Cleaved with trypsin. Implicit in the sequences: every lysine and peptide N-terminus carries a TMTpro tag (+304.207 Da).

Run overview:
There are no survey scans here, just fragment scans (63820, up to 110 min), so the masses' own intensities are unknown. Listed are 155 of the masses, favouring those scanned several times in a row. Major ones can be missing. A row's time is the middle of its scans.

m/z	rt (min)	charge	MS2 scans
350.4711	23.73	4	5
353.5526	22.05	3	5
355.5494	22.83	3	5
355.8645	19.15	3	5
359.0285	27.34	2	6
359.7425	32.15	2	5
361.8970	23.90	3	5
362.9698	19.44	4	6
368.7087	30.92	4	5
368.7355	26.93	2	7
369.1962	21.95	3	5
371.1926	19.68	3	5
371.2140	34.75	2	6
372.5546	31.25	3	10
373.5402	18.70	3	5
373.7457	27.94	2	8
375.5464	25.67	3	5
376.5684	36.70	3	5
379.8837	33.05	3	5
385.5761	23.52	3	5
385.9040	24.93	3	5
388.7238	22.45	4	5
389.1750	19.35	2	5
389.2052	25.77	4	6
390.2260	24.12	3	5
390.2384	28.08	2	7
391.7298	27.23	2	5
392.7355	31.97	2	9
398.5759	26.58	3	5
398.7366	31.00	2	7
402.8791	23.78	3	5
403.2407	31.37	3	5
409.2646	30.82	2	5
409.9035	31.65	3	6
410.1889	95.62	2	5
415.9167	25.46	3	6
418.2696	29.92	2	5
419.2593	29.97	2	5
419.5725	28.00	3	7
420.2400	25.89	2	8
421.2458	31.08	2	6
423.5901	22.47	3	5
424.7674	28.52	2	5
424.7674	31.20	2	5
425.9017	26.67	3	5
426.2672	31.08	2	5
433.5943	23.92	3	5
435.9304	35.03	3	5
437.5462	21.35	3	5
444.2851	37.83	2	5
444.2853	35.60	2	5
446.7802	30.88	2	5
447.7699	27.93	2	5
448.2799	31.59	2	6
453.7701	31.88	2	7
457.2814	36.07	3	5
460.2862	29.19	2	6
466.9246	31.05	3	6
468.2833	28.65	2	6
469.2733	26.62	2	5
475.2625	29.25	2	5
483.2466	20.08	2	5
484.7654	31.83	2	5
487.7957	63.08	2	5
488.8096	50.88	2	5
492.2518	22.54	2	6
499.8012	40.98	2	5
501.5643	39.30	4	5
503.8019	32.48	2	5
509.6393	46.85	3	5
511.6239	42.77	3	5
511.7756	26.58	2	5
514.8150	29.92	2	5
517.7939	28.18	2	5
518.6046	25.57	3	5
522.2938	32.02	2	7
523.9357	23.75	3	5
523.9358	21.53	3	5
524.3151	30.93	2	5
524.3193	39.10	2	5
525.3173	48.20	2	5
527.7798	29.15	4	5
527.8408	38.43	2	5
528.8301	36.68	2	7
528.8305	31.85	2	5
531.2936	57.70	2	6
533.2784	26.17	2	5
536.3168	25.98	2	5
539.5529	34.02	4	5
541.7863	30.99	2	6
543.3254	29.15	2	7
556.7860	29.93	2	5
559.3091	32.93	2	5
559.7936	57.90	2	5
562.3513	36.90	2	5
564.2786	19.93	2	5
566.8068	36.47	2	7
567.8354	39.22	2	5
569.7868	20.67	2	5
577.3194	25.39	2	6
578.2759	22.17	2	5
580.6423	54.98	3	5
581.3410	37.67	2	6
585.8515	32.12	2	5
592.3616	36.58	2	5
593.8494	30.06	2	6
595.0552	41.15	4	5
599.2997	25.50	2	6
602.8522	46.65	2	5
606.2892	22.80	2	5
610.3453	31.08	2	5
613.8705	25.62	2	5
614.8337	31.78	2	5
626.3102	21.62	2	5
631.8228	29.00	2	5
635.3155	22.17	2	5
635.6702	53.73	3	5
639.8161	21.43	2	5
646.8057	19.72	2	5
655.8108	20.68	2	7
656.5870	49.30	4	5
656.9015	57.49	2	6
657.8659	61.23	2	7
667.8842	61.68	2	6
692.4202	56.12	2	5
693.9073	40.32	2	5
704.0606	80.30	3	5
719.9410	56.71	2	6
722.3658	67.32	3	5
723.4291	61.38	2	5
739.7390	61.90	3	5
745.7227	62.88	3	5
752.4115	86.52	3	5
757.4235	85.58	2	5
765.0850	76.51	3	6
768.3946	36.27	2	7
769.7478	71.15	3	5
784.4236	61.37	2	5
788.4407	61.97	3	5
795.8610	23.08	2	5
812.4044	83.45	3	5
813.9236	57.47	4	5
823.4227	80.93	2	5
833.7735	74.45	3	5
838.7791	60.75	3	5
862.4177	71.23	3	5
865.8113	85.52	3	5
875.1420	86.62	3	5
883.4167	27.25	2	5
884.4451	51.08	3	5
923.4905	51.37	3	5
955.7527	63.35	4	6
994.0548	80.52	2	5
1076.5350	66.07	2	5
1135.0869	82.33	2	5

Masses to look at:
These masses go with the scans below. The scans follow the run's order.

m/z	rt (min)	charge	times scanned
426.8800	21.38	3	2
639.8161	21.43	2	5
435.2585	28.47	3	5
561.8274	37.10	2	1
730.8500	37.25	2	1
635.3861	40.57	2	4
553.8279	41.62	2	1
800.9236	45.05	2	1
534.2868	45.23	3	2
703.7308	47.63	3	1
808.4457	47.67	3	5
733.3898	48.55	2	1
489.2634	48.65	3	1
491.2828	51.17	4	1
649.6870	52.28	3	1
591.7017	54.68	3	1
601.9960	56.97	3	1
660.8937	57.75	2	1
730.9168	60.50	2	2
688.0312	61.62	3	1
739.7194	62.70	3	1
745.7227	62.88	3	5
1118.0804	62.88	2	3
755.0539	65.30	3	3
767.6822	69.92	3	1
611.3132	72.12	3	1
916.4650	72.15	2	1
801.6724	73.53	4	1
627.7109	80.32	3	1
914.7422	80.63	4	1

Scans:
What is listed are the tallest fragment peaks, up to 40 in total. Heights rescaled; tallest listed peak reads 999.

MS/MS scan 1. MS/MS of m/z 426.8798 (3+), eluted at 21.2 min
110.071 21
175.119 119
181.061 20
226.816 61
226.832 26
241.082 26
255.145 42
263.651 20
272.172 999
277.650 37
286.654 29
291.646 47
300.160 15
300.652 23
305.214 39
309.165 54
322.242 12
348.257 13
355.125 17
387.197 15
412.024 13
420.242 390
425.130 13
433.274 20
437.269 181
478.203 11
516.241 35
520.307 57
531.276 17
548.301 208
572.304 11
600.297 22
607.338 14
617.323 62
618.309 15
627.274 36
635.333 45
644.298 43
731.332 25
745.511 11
Fragment ions: 175.119 [y1]; 272.172 [y2]; 387.197 [y3]; 516.241 [y4]; 644.298 [y5]; 731.332 [y6]; 420.242 [b1]; 548.301 [b2]; 635.333 [b3]; 255.145 [y2-NH3]; 627.274 [y5-NH3]; 531.276 [b2-NH3]; 617.323 [b3-H2O]; 618.309 [b3-NH3]; 520.307 [a2]; 607.338 [a3]; 305.214 [tag ion]
Top hit: DQSQEDPR (secure, 99%)

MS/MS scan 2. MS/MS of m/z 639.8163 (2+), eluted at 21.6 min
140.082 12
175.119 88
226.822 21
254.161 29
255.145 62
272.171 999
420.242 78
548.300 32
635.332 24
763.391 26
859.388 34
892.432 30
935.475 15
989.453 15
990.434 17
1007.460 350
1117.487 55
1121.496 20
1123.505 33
The same neutral mass as scan 1, in a different charge state and at about the same time. The peaks in common include scan 1's b1, b2, b3, y1 and y2.
Fragment ions: 175.119 [y1]; 272.171 [y2]; 859.388 [y7]; 420.242 [b1]; 548.300 [b2]; 635.332 [b3]; 763.391 [b4]; 892.432 [b5]; 1007.460 [b6]; 254.161 [y2-H2O]; 255.145 [y2-NH3]; 989.453 [b6-H2O]; 990.434 [b6-NH3]
Top hit: DQSQEDPR (secure, 99%)

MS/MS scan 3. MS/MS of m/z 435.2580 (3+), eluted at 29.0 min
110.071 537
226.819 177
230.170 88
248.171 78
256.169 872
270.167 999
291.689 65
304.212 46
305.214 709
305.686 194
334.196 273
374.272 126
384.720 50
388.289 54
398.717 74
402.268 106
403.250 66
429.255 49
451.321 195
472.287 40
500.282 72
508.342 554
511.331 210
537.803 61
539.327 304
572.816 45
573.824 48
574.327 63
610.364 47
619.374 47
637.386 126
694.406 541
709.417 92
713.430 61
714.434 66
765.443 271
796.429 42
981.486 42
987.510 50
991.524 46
Fragment ions: 451.321 [y1]; 508.342 [y2]; 637.386 [y3]; 694.406 [y4]; 765.443 [y5]; 402.268 [b1]; 539.327 [b2]; 270.167 [b2 2+]; 610.364 [b3]; 305.686 [b3 2+]; 334.196 [b4 2+]; 796.429 [b5]; 398.717 [b5 2+]; 619.374 [y3-H2O]; 374.272 [a1]; 511.331 [a2]; 429.255 [prec-H2O 3+]; 110.071 [H immonium]; 305.214 [tag ion]
Top hit: PHAGEGK (secure, 99%)

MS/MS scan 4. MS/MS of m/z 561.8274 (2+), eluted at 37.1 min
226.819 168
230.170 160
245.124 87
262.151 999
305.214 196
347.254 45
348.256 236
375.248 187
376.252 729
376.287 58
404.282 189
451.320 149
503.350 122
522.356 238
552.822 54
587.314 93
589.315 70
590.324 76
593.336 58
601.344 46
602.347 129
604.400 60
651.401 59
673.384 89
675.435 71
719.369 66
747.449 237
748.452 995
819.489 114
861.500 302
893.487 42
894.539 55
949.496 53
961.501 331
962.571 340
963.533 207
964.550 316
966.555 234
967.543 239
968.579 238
Fragment ions: 262.151 [y2]; 719.369 [y7]; 404.282 [b1]; 503.350 [b2]; 604.400 [b3]; 675.435 [b4]; 861.500 [b6]; 245.124 [y2-NH3]; 376.287 [a1]; 552.822 [prec-H2O 2+]; 305.214 [tag ion]
Top hit: VVTAADSR (secure, 98%)

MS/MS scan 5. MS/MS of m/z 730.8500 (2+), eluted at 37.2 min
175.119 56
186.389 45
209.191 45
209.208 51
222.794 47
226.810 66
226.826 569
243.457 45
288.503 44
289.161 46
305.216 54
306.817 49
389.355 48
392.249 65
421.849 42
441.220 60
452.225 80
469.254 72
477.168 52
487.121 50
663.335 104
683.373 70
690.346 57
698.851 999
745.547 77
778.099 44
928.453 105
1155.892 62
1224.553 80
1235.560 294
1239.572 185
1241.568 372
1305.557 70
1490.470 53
Fragment ions: 175.119 [y1]; 289.161 [y2]; 392.249 [b1]; 683.373 [b3]; 928.453 [b5]; 469.254 [y4-CH4SO]; 698.851 [prec-CH4SO 2+]; 305.216 [tag ion]
Top hit: SYQMNPM[+15.9949]NR (probable, 85%); or SYQM[+15.9949]NPMNR (outside chance, 5%)
Localization is not certain.

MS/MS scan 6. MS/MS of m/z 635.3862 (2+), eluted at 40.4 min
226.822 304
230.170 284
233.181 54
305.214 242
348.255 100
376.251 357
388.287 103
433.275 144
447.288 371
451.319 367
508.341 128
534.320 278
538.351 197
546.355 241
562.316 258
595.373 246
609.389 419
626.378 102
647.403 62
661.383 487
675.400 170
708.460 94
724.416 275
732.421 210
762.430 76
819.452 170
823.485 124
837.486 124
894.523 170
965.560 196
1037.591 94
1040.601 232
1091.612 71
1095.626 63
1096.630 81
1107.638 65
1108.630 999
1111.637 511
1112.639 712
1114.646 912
Fragment ions: 451.319 [y1]; 538.351 [y2]; 609.389 [y3]; 724.416 [y4]; 823.485 [y5]; 894.523 [y6]; 376.251 [b1]; 447.288 [b2]; 546.355 [b3]; 661.383 [b4]; 732.421 [b5]; 819.452 [b6]; 348.255 [a1]; 626.378 [prec-H2O 2+]; 305.214 [tag ion]
Top hit: AAVDASK (secure, 99%)

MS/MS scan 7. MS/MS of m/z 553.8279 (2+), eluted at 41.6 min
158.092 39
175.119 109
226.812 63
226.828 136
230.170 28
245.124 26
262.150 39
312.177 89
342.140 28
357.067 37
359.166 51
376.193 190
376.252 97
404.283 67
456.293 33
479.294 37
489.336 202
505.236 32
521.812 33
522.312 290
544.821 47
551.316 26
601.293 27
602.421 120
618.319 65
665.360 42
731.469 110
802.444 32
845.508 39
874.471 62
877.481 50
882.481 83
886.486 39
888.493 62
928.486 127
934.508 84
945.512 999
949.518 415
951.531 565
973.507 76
Fragment ions: 175.119 [y1]; 262.150 [y2]; 376.193 [y3]; 505.236 [y4]; 618.319 [y5]; 376.252 [b1]; 489.336 [b2]; 602.421 [b3]; 731.469 [b4]; 845.508 [b5]; 158.092 [y1-NH3]; 245.124 [y2-NH3]; 359.166 [y3-NH3]; 601.293 [y5-NH3]; 544.821 [prec-H2O 2+]
Top hit: AIIENSR (secure, 99%)

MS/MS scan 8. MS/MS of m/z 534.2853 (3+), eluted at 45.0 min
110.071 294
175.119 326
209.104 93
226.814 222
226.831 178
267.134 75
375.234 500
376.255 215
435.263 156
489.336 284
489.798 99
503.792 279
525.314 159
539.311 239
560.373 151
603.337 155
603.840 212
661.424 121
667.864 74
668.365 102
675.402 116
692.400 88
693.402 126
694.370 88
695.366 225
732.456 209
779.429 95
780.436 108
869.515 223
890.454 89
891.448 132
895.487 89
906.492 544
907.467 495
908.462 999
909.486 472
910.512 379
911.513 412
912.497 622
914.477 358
Fragment ions: 267.134 [y2]; 376.255 [b1]; 489.336 [b2]; 560.373 [b3]; 661.424 [b4]; 732.456 [b5]; 869.515 [b6]; 435.263 [b6 2+]; 503.792 [b7 2+]; 539.311 [b8 2+]; 603.337 [b9 2+]; 667.864 [b10 2+]; 110.071 [H immonium]; 603.840 [b9 2+ 13C]; 668.365 [b10 2+ 13C]
Top hit: AIATAHHAQETF (secure, 99%)

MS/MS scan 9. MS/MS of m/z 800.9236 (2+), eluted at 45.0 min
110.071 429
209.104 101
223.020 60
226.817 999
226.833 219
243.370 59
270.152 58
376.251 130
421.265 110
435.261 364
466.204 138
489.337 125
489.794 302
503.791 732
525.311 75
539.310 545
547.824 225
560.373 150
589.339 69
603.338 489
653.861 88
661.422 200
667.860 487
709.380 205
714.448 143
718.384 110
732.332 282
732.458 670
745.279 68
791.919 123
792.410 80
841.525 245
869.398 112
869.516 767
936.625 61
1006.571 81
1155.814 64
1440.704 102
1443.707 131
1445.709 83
The same neutral mass as scan 8, in a different charge state and at about the same time. Recurring here: that scan's b4, b5, b6, b6 2+, b7 2+, b8 2+, b9 2+ and b10 2+.
Fragment ions: 732.332 [y6]; 869.398 [y7]; 376.251 [b1]; 489.337 [b2]; 560.373 [b3]; 661.422 [b4]; 732.458 [b5]; 869.516 [b6]; 435.261 [b6 2+]; 1006.571 [b7]; 503.791 [b7 2+]; 539.310 [b8 2+]; 603.338 [b9 2+]; 667.860 [b10 2+]; 718.384 [b11 2+]; 714.448 [b5-H2O]; 709.380 [b11-H2O 2+]; 841.525 [a6]; 791.919 [prec-H2O 2+]; 792.410 [prec-NH3 2+]; 209.104 [AH internal]; 466.204 [HAQE internal]; 110.071 [H immonium]
Top hit: AIATAHHAQETF (secure, 99%)

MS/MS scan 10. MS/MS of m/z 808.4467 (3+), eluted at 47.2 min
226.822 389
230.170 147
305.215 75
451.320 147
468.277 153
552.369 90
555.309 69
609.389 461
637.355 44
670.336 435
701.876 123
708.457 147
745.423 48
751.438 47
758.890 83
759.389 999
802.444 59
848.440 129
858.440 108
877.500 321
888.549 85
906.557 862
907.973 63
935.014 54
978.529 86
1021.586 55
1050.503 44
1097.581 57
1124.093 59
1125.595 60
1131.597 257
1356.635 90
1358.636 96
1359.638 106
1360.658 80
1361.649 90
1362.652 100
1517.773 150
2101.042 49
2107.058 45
Fragment ions: none
Top hit: unidentified

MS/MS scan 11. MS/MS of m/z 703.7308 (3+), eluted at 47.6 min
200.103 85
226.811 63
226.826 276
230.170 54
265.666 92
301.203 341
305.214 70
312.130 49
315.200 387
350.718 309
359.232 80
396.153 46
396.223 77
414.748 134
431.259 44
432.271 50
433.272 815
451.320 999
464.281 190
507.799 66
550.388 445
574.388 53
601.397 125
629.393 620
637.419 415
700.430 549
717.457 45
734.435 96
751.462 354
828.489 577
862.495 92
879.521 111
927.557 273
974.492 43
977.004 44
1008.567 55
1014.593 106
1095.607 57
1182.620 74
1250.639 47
Fragment ions: 451.320 [y1]; 550.388 [y2]; 637.419 [y3]; 751.462 [y4]; 879.521 [y5]; 1008.567 [y6]; 1182.620 [y8]; 433.272 [b1]; 629.393 [b3]; 700.430 [b4]; 828.489 [b5]; 927.557 [b6]; 1014.593 [b7]; 734.435 [y4-NH3]; 862.495 [y5-NH3]; 431.259 [y5-H2O 2+]; 601.397 [a3]; 200.103 [AQ internal]; 396.223 [PVAQ internal]; 305.214 [tag ion]
Top hit: QPVAQVSSEQNSVK (secure, 99%)

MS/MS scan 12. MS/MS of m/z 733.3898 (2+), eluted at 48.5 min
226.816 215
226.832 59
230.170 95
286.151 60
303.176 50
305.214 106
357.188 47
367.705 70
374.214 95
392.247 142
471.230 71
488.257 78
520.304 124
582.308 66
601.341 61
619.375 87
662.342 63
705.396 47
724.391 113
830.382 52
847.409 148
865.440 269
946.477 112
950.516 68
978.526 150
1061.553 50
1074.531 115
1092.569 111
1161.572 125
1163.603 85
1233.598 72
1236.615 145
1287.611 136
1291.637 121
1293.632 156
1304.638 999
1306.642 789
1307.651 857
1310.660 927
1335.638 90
Fragment ions: 303.176 [y2]; 374.214 [y3]; 488.257 [y4]; 601.341 [y5]; 847.409 [y7]; 946.477 [y8]; 1074.531 [y9]; 392.247 [b1]; 520.304 [b2]; 619.375 [b3]; 865.440 [b5]; 978.526 [b6]; 1092.569 [b7]; 1163.603 [b8]; 286.151 [y2-NH3]; 357.188 [y3-NH3]; 471.230 [y4-NH3]; 830.382 [y7-NH3]; 724.391 [prec-H2O 2+]; 305.214 [tag ion]
Top hit: SQVDMLNAQR (secure, 99%)

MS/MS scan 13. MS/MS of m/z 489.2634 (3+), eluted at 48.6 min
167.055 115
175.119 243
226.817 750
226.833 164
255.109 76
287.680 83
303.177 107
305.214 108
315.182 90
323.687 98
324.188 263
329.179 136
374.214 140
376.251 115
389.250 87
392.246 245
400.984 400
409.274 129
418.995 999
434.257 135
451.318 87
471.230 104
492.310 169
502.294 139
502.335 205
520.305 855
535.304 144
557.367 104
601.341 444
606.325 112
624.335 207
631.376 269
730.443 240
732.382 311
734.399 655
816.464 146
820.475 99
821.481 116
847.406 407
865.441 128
The same neutral mass as scan 12, in a different charge state and at about the same time. The peaks in common include that scan's b1, b2, b5, y2, y3, y5 and y7.
Fragment ions: 175.119 [y1]; 303.177 [y2]; 374.214 [y3]; 601.341 [y5]; 732.382 [y6]; 847.406 [y7]; 392.246 [b1]; 520.305 [b2]; 734.399 [b4]; 865.441 [b5]; 471.230 [y4-NH3]; 502.294 [b2-H2O]; 492.310 [a2]; 305.214 [tag ion]
Top hit: SQVDMLNAQR (secure, 99%)

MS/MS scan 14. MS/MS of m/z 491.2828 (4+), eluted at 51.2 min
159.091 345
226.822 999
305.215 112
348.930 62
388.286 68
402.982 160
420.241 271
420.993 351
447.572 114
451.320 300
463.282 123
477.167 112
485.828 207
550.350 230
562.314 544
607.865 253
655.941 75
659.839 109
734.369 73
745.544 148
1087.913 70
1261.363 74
Fragment ions: 451.320 [y1]; 485.828 [y3 2+]; 550.350 [y4 2+]; 607.865 [y5 2+]; 420.241 [b1]; 562.314 [b3]; 463.282 [a2]; 159.091 [W immonium]; 305.215 [tag ion]
Top hit: DAAWDESKK (secure, 99%)

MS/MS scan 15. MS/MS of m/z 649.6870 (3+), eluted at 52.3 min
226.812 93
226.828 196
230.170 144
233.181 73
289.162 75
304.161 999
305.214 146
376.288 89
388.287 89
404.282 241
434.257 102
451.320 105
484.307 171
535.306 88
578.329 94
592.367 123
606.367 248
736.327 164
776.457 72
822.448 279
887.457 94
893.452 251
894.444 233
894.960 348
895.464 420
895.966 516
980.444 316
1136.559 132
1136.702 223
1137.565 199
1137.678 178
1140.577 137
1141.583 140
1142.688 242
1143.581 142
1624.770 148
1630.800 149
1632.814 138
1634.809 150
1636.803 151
Fragment ions: 304.161 [y2]; 736.327 [y6]; 980.444 [y8]; 434.257 [b1]; 535.306 [b2]; 484.307 [b3 2+]; 606.367 [b5 2+]; 822.448 [b9 2+]; 305.214 [tag ion]
Top hit: ETKPFPYGDER (secure, 99%)

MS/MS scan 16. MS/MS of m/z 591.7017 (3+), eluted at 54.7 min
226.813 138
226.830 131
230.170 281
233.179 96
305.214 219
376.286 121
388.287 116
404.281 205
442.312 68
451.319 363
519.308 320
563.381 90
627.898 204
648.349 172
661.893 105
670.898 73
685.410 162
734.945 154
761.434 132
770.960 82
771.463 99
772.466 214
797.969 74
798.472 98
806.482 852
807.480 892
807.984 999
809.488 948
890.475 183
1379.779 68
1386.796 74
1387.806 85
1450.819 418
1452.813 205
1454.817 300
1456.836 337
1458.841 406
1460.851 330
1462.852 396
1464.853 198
Fragment ions: 451.319 [y1]; 442.312 [y2 2+]; 563.381 [y4 2+]; 627.898 [y5 2+]; 685.410 [y6 2+]; 404.281 [b1]; 519.308 [b2]; 648.349 [b3]; 761.434 [b4]; 890.475 [b5]; 661.893 [b6 2+]; 376.286 [a1]; 305.214 [tag ion]
Top hit: VDELEKK (secure, 99%)

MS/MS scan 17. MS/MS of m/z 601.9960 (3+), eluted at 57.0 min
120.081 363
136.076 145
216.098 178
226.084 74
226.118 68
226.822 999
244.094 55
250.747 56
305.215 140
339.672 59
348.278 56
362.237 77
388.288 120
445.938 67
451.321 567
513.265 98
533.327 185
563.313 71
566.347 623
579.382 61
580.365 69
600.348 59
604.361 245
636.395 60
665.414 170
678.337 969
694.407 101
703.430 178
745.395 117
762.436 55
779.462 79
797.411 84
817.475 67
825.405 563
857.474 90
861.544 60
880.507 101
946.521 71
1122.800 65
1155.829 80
Fragment ions: 451.321 [y1]; 566.347 [y2]; 665.414 [y3]; 779.462 [y4]; 880.507 [y5]; 362.237 [b1]; 563.313 [b3]; 678.337 [b4]; 825.405 [b5]; 762.436 [y4-NH3]; 797.411 [a5]; 216.098 [TN internal]; 120.081 [F immonium]; 305.215 [tag ion]
Top hit: GSNDFVTNVDK (secure, 99%)

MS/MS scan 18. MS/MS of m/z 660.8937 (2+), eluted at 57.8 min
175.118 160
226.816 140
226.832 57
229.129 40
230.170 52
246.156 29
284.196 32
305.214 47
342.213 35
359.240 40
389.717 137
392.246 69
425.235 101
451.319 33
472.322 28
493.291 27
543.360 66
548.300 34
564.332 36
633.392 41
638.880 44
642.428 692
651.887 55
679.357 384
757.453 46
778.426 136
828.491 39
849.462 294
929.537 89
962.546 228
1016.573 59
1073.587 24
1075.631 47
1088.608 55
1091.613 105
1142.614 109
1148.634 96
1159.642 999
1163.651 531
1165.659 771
Fragment ions: 175.118 [y1]; 246.156 [y2]; 359.240 [y3]; 472.322 [y4]; 543.360 [y5]; 642.428 [y6]; 757.453 [y7]; 828.491 [y8]; 929.537 [y9]; 392.246 [b1]; 493.291 [b2]; 564.332 [b3]; 679.357 [b4]; 778.426 [b5]; 849.462 [b6]; 962.546 [b7]; 1075.631 [b8]; 229.129 [y2-NH3]; 342.213 [y3-NH3]; 651.887 [prec-H2O 2+]; 284.196 [VAL internal]; 305.214 [tag ion]
Top hit: STADVALIAR (secure, 99%)

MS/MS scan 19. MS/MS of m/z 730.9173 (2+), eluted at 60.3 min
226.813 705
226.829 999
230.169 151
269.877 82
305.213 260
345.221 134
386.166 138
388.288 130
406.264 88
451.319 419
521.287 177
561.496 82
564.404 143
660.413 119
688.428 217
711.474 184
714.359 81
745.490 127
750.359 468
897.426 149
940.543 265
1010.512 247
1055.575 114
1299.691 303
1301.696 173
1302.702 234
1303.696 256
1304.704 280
Fragment ions: 451.319 [y1]; 564.404 [y2]; 711.474 [y3]; 940.543 [y5]; 1055.575 [y6]; 406.264 [b1]; 521.287 [b2]; 750.359 [b4]; 897.426 [b5]; 1010.512 [b6]; 305.213 [tag ion]
Top hit: TN[+0.9840]NDFLK (secure, 99%)

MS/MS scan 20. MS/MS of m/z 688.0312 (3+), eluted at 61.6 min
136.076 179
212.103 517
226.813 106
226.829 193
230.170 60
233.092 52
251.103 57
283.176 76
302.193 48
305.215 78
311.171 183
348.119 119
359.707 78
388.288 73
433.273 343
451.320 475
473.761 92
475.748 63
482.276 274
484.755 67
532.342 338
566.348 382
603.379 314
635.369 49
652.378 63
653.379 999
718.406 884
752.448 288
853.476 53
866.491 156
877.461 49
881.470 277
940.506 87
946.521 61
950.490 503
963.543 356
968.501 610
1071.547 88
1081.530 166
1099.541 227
Fragment ions: 451.320 [y1]; 566.348 [y2]; 653.379 [y3]; 752.448 [y4]; 866.491 [y5]; 963.543 [y6]; 482.276 [y6 2+]; 433.273 [b1]; 532.342 [b2]; 603.379 [b3]; 718.406 [b4]; 881.470 [b5]; 968.501 [b6]; 1099.541 [b7]; 635.369 [y3-H2O]; 946.521 [y6-NH3]; 473.761 [y6-NH3 2+]; 950.490 [b6-H2O]; 1081.530 [b7-H2O]; 853.476 [a5]; 940.506 [a6]; 1071.547 [a7]; 212.103 [PN internal]; 233.092 [YS-H2O internal]; 251.103 [YS internal]; 311.171 [PNV internal]; 136.076 [Y immonium]; 305.215 [tag ion]
Top hit: QVADYSMPNVSDK (secure, 99%)

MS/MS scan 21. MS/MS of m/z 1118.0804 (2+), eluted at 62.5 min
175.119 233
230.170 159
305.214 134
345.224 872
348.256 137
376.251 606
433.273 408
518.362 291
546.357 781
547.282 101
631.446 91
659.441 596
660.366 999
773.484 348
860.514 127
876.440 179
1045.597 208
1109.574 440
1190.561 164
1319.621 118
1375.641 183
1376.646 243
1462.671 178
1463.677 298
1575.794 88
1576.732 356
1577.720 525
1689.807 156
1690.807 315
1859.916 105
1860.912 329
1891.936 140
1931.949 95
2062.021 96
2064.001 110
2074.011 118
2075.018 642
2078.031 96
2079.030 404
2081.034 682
Fragment ions: 175.119 [y1]; 345.224 [y3]; 547.282 [y5]; 660.366 [y6]; 876.440 [y8]; 1190.561 [y12]; 1375.641 [y15]; 1462.671 [y16]; 1576.732 [y17]; 1689.807 [y18]; 1859.916 [y20]; 376.251 [b1]; 433.273 [b2]; 546.357 [b3]; 659.441 [b4]; 773.484 [b5]; 860.514 [b6]; 1045.597 [b9]; 1575.794 [b15]; 348.256 [a1]; 518.362 [a3]; 631.446 [a4]; 1109.574 [prec-NH3 2+]; 305.214 [tag ion]; 1376.646 [y15 13C]; 1463.677 [y16 13C]; 1690.807 [y18 13C]
Top hit: AGLINSGGAAGGETDLSDAVR (secure, 99%)

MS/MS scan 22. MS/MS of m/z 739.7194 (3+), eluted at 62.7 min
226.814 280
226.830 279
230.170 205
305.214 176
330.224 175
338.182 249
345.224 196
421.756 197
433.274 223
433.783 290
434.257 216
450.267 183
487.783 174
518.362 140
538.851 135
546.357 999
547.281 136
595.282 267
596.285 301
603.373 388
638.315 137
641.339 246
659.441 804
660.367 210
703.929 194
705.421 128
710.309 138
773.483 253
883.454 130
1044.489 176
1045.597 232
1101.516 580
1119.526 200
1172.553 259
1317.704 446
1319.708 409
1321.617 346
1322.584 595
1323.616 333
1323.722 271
Fragment ions: 345.224 [y3]; 547.281 [y5]; 660.367 [y6]; 1044.489 [y10]; 1101.516 [y11]; 1172.553 [y12]; 433.274 [b2]; 546.357 [b3]; 659.441 [b4]; 773.483 [b5]; 1045.597 [b9]; 518.362 [a3]; 305.214 [tag ion]
Top hit: AGLINSGGAAGGETD[-18.0106]LSDAVR (outside chance, 35%); or AGLINSGGAAGGET[-18.0106]DLSDAVR (outside chance, 30%); or AGLINSGGAAGGE[-18.0106]TDLSDAVR (outside chance, 20%)
Localization is not certain.

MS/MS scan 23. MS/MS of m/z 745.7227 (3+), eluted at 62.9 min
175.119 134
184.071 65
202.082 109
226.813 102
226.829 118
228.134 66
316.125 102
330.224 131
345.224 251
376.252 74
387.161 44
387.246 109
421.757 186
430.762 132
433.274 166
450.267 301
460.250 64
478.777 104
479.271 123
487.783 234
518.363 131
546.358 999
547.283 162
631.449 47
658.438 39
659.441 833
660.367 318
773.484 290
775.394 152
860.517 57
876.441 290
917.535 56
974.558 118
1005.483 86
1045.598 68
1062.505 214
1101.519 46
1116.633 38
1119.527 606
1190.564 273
The same neutral mass as scan 21, at another charge and at about the same time. Recurring here: scan 21's b6, b9, y1, y3, y5, y6, y8 and y12.
Fragment ions: 175.119 [y1]; 345.224 [y3]; 460.250 [y4]; 547.283 [y5]; 660.367 [y6]; 775.394 [y7]; 876.441 [y8]; 1005.483 [y9]; 1062.505 [y10]; 1119.527 [y11]; 1190.564 [y12]; 376.252 [b1]; 433.274 [b2]; 546.358 [b3]; 659.441 [b4]; 773.484 [b5]; 860.517 [b6]; 917.535 [b7]; 974.558 [b8]; 1045.598 [b9]; 1116.633 [b10]; 1101.519 [y11-H2O]; 518.363 [a3]; 631.449 [a4]; 184.071 [NS-H2O internal]; 202.082 [NS internal]; 228.134 [IN internal]; 316.125 [NSGG internal]
Top hit: AGLINSGGAAGGETDLSDAVR (secure, 99%)

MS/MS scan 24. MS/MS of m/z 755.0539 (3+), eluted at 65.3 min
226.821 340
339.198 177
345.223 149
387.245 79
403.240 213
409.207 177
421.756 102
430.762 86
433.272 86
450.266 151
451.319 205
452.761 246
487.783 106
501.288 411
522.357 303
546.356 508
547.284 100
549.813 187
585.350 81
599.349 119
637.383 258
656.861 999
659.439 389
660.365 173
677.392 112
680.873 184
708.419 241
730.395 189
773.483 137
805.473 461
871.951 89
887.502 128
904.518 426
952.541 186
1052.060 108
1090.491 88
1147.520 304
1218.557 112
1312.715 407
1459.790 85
Relative to scan 23, the neutral mass is about 27.99 Da heavier. Shared peaks include that scan's b2, b3, b4, b5, y3, y5 and y6. Moved by the same mass: that scan's y10 to 1090.491, y11 to 1147.520, y12 to 1218.557.
Fragment ions: 345.223 [y3]; 547.284 [y5]; 660.365 [y6]; 1090.491 [y10]; 1147.520 [y11]; 1218.557 [y12]; 433.272 [b2]; 546.356 [b3]; 659.439 [b4]; 773.483 [b5]
Top hit: AGLINSGGAAGGET[+27.9949]DLSDAVR (probable, 85%); or other (outside chance, 15%)

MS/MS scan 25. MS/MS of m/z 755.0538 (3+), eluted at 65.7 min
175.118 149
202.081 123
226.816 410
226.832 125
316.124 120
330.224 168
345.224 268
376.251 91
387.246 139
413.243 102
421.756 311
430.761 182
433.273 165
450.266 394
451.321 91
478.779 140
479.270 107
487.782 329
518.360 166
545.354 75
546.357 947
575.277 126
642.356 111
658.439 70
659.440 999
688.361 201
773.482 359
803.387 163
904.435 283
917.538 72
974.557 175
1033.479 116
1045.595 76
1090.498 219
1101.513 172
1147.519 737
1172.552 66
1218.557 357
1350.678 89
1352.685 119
Same precursor as scan 24 and at about the same time. A modification may sit on another residue here, which would move the fragments between the two sites. Shared peaks include that scan's b2, b3, b4, b5, y3, y10, y11 and y12.
Fragment ions: 175.118 [y1]; 345.224 [y3]; 575.277 [y5]; 688.361 [y6]; 803.387 [y7]; 904.435 [y8]; 1033.479 [y9]; 1090.498 [y10]; 1147.519 [y11]; 1218.557 [y12]; 376.251 [b1]; 433.273 [b2]; 546.357 [b3]; 659.440 [b4]; 773.482 [b5]; 917.538 [b7]; 974.557 [b8]; 1045.595 [b9]; 518.360 [a3]; 202.081 [NS internal]; 316.124 [NSGG internal]
Top hit: AGLINSGGAAGGETDLS[+27.9949]DAVR (probable, 90%)

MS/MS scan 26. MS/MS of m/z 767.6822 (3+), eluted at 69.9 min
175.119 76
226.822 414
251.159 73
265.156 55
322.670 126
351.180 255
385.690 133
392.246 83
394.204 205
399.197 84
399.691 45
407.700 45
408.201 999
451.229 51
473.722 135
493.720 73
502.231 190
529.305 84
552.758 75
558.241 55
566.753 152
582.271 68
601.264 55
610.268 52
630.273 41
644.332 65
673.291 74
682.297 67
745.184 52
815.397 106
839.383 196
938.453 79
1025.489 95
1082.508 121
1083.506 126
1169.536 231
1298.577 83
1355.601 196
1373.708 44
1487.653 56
Fragment ions: 175.119 [y1]; 451.229 [y3]; 582.271 [y4]; 839.383 [y6]; 938.453 [y7]; 1025.489 [y8]; 1082.508 [y9]; 1169.536 [y10]; 1298.577 [y11]; 1355.601 [y12]; 392.246 [b1]; 529.305 [b2]; 265.156 [b2 2+]; 644.332 [b3]; 322.670 [b3 2+]; 351.180 [b4 2+]; 815.397 [b5]; 408.201 [b5 2+]; 473.722 [b6 2+]; 502.231 [b7 2+]; 566.753 [b8 2+]; 610.268 [b9 2+]; 682.297 [b11 2+]; 399.197 [b5-H2O 2+]; 399.691 [b5-NH3 2+]; 493.720 [b7-NH3 2+]; 558.241 [b8-NH3 2+]; 601.264 [b9-H2O 2+]; 630.273 [b10-NH3 2+]; 673.291 [b11-H2O 2+]; 1083.506 [y9 13C]
Top hit: SHDGNMGESGSVAWMFER (secure, 99%)

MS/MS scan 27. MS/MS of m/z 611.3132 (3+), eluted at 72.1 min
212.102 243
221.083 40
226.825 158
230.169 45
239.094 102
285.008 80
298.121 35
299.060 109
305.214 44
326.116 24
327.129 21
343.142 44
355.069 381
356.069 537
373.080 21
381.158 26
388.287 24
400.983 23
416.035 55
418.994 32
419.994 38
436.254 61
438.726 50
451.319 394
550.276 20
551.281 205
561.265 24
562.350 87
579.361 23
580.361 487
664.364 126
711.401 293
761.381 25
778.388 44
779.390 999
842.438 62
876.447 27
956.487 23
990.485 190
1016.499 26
Fragment ions: 451.319 [y1]; 580.361 [y2]; 711.401 [y3]; 842.438 [y4]; 956.487 [y5]; 436.254 [b1]; 551.281 [b2]; 664.364 [b3]; 779.390 [b4]; 876.447 [b5]; 990.485 [b6]; 562.350 [y2-H2O]; 761.381 [b4-H2O]; 212.102 [PN internal]; 327.129 [DPN internal]; 343.142 [PNM internal]; 305.214 [tag ion]
Top hit: MDLDPNMMEK (secure, 99%)

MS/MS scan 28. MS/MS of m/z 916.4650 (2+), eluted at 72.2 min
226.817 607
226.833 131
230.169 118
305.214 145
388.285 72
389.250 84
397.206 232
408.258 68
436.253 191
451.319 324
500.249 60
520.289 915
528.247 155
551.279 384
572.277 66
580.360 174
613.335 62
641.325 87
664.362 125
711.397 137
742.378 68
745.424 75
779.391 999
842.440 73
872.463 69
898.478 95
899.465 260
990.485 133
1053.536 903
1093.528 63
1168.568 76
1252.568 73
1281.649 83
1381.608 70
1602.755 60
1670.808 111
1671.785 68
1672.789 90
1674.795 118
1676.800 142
Same neutral mass as scan 27, at another charge and at about the same time. The peaks in common include that scan's b2, b3, b4, b6, y1, y2, y3 and y4.
Fragment ions: 451.319 [y1]; 580.360 [y2]; 711.397 [y3]; 842.440 [y4]; 1053.536 [y6]; 1168.568 [y7]; 1281.649 [y8]; 641.325 [y8 2+]; 436.253 [b1]; 551.279 [b2]; 664.362 [b3]; 779.391 [b4]; 990.485 [b6]; 1252.568 [b8]; 1381.608 [b9]; 408.258 [a1]; 305.214 [tag ion]
Top hit: MDLDPNMMEK (secure, 99%)

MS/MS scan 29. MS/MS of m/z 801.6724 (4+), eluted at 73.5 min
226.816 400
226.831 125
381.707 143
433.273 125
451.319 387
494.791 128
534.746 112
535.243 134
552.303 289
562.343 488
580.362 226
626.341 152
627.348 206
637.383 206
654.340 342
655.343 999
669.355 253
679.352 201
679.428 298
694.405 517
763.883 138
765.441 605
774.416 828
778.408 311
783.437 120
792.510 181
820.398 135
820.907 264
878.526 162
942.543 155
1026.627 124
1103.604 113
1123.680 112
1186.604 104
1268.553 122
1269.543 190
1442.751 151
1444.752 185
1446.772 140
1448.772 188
Fragment ions: 451.319 [y1]; 580.362 [y2]; 679.428 [y3]; 792.510 [y4]; 1026.627 [y6]; 1123.680 [y7]; 562.343 [y7 2+]; 381.707 [b4 2+]; 494.791 [b6 2+]; 1103.604 [b7]; 552.303 [b7 2+]; 669.355 [b9 2+]; 820.398 [b12 2+]; 774.416 [y12-NH3 2+]
Top hit: RGEDIIDFSMGNPDGATPPHIVEK (probable, 90%)

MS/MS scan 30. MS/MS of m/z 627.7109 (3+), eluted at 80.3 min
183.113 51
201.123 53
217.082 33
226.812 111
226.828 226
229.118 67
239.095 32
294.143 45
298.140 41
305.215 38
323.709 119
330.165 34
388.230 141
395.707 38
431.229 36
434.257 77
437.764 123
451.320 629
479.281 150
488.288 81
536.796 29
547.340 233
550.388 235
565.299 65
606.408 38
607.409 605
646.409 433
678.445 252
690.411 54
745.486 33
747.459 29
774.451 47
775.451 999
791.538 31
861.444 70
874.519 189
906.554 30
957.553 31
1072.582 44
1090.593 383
Fragment ions: 451.320 [y1]; 550.388 [y2]; 607.409 [y3]; 678.445 [y4]; 906.554 [y6]; 434.257 [b1]; 547.340 [b2]; 646.409 [b3]; 775.451 [b4]; 874.519 [b5]; 1090.593 [b7]; 957.553 [b6-H2O]; 1072.582 [b7-H2O]; 747.459 [a4]; 183.113 [VT-H2O internal]; 201.123 [VT internal]; 217.082 [TD internal]; 229.118 [VE internal]; 330.165 [EVT internal]; 305.215 [tag ion]
Top hit: EIVEVTDLAGVK (secure, 99%)

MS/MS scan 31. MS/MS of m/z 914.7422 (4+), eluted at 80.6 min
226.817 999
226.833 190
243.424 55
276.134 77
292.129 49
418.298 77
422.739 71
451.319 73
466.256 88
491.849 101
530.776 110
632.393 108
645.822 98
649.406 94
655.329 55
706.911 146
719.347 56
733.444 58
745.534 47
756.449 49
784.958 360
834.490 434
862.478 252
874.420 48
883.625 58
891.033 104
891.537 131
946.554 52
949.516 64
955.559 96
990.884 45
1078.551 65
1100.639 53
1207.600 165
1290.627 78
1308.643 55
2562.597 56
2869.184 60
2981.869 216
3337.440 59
Fragment ions: 451.319 [y1]; 883.625 [y2]; 491.849 [y3 2+]; 649.406 [y6 2+]; 706.911 [y7 2+]; 756.449 [y8 2+]; 784.958 [y9 2+]; 834.490 [y10 2+]; 891.033 [y11 2+]; 955.559 [y12 2+]; 418.298 [b1]; 632.393 [b3]; 733.444 [b4]; 862.478 [b5]; 949.516 [b6]; 1078.551 [b7]; 1207.600 [b8]; 1308.643 [b9]; 946.554 [y12-H2O 2+]; 1290.627 [b9-H2O]; 276.134 [FQ internal]; 292.129 [QY internal]; 891.537 [y11 2+ 13C]
Top hit: IVDTESEETFQYQ[+0.9840]IVGVDEADVKK (uncertain, 40%); or IVDTESEETFQYQIVGVDEADVKK with an M+1 precursor (outside chance, 35%); or IVDTESEETFQ[+0.9840]YQIVGVDEADVKK (outside chance, 10%)
The extra dalton could be deamidation or an isotope peak.

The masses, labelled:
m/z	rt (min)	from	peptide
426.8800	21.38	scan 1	DQSQEDPR
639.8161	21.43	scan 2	DQSQEDPR
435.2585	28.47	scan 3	PHAGEGK
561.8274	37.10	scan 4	VVTAADSR
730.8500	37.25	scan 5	SYQMNPM[+15.9949]NR (site uncertain)
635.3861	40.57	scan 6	AAVDASK
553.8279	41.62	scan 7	AIIENSR
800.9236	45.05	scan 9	AIATAHHAQETF
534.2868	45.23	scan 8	AIATAHHAQETF
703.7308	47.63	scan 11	QPVAQVSSEQNSVK
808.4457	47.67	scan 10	unknown
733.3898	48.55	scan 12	SQVDMLNAQR
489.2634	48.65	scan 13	SQVDMLNAQR
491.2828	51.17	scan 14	DAAWDESKK
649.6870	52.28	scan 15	ETKPFPYGDER
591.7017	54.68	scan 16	VDELEKK
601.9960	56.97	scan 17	GSNDFVTNVDK
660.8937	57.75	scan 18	STADVALIAR
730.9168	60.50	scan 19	TN[+0.9840]NDFLK
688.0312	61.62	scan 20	QVADYSMPNVSDK
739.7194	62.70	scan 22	AGLINSGGAAGGETD[-18.0106]LSDAVR (site uncertain)
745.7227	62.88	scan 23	AGLINSGGAAGGETDLSDAVR
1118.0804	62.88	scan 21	AGLINSGGAAGGETDLSDAVR
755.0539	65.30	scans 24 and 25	AGLINSGGAAGGETDLS[+27.9949]DAVR
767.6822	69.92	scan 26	SHDGNMGESGSVAWMFER
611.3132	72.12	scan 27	MDLDPNMMEK
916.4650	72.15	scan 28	MDLDPNMMEK
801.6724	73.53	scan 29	RGEDIIDFSMGNPDGATPPHIVEK
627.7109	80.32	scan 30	EIVEVTDLAGVK
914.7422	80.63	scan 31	IVDTESEETFQYQ[+0.9840]IVGVDEADVKK (uncertain)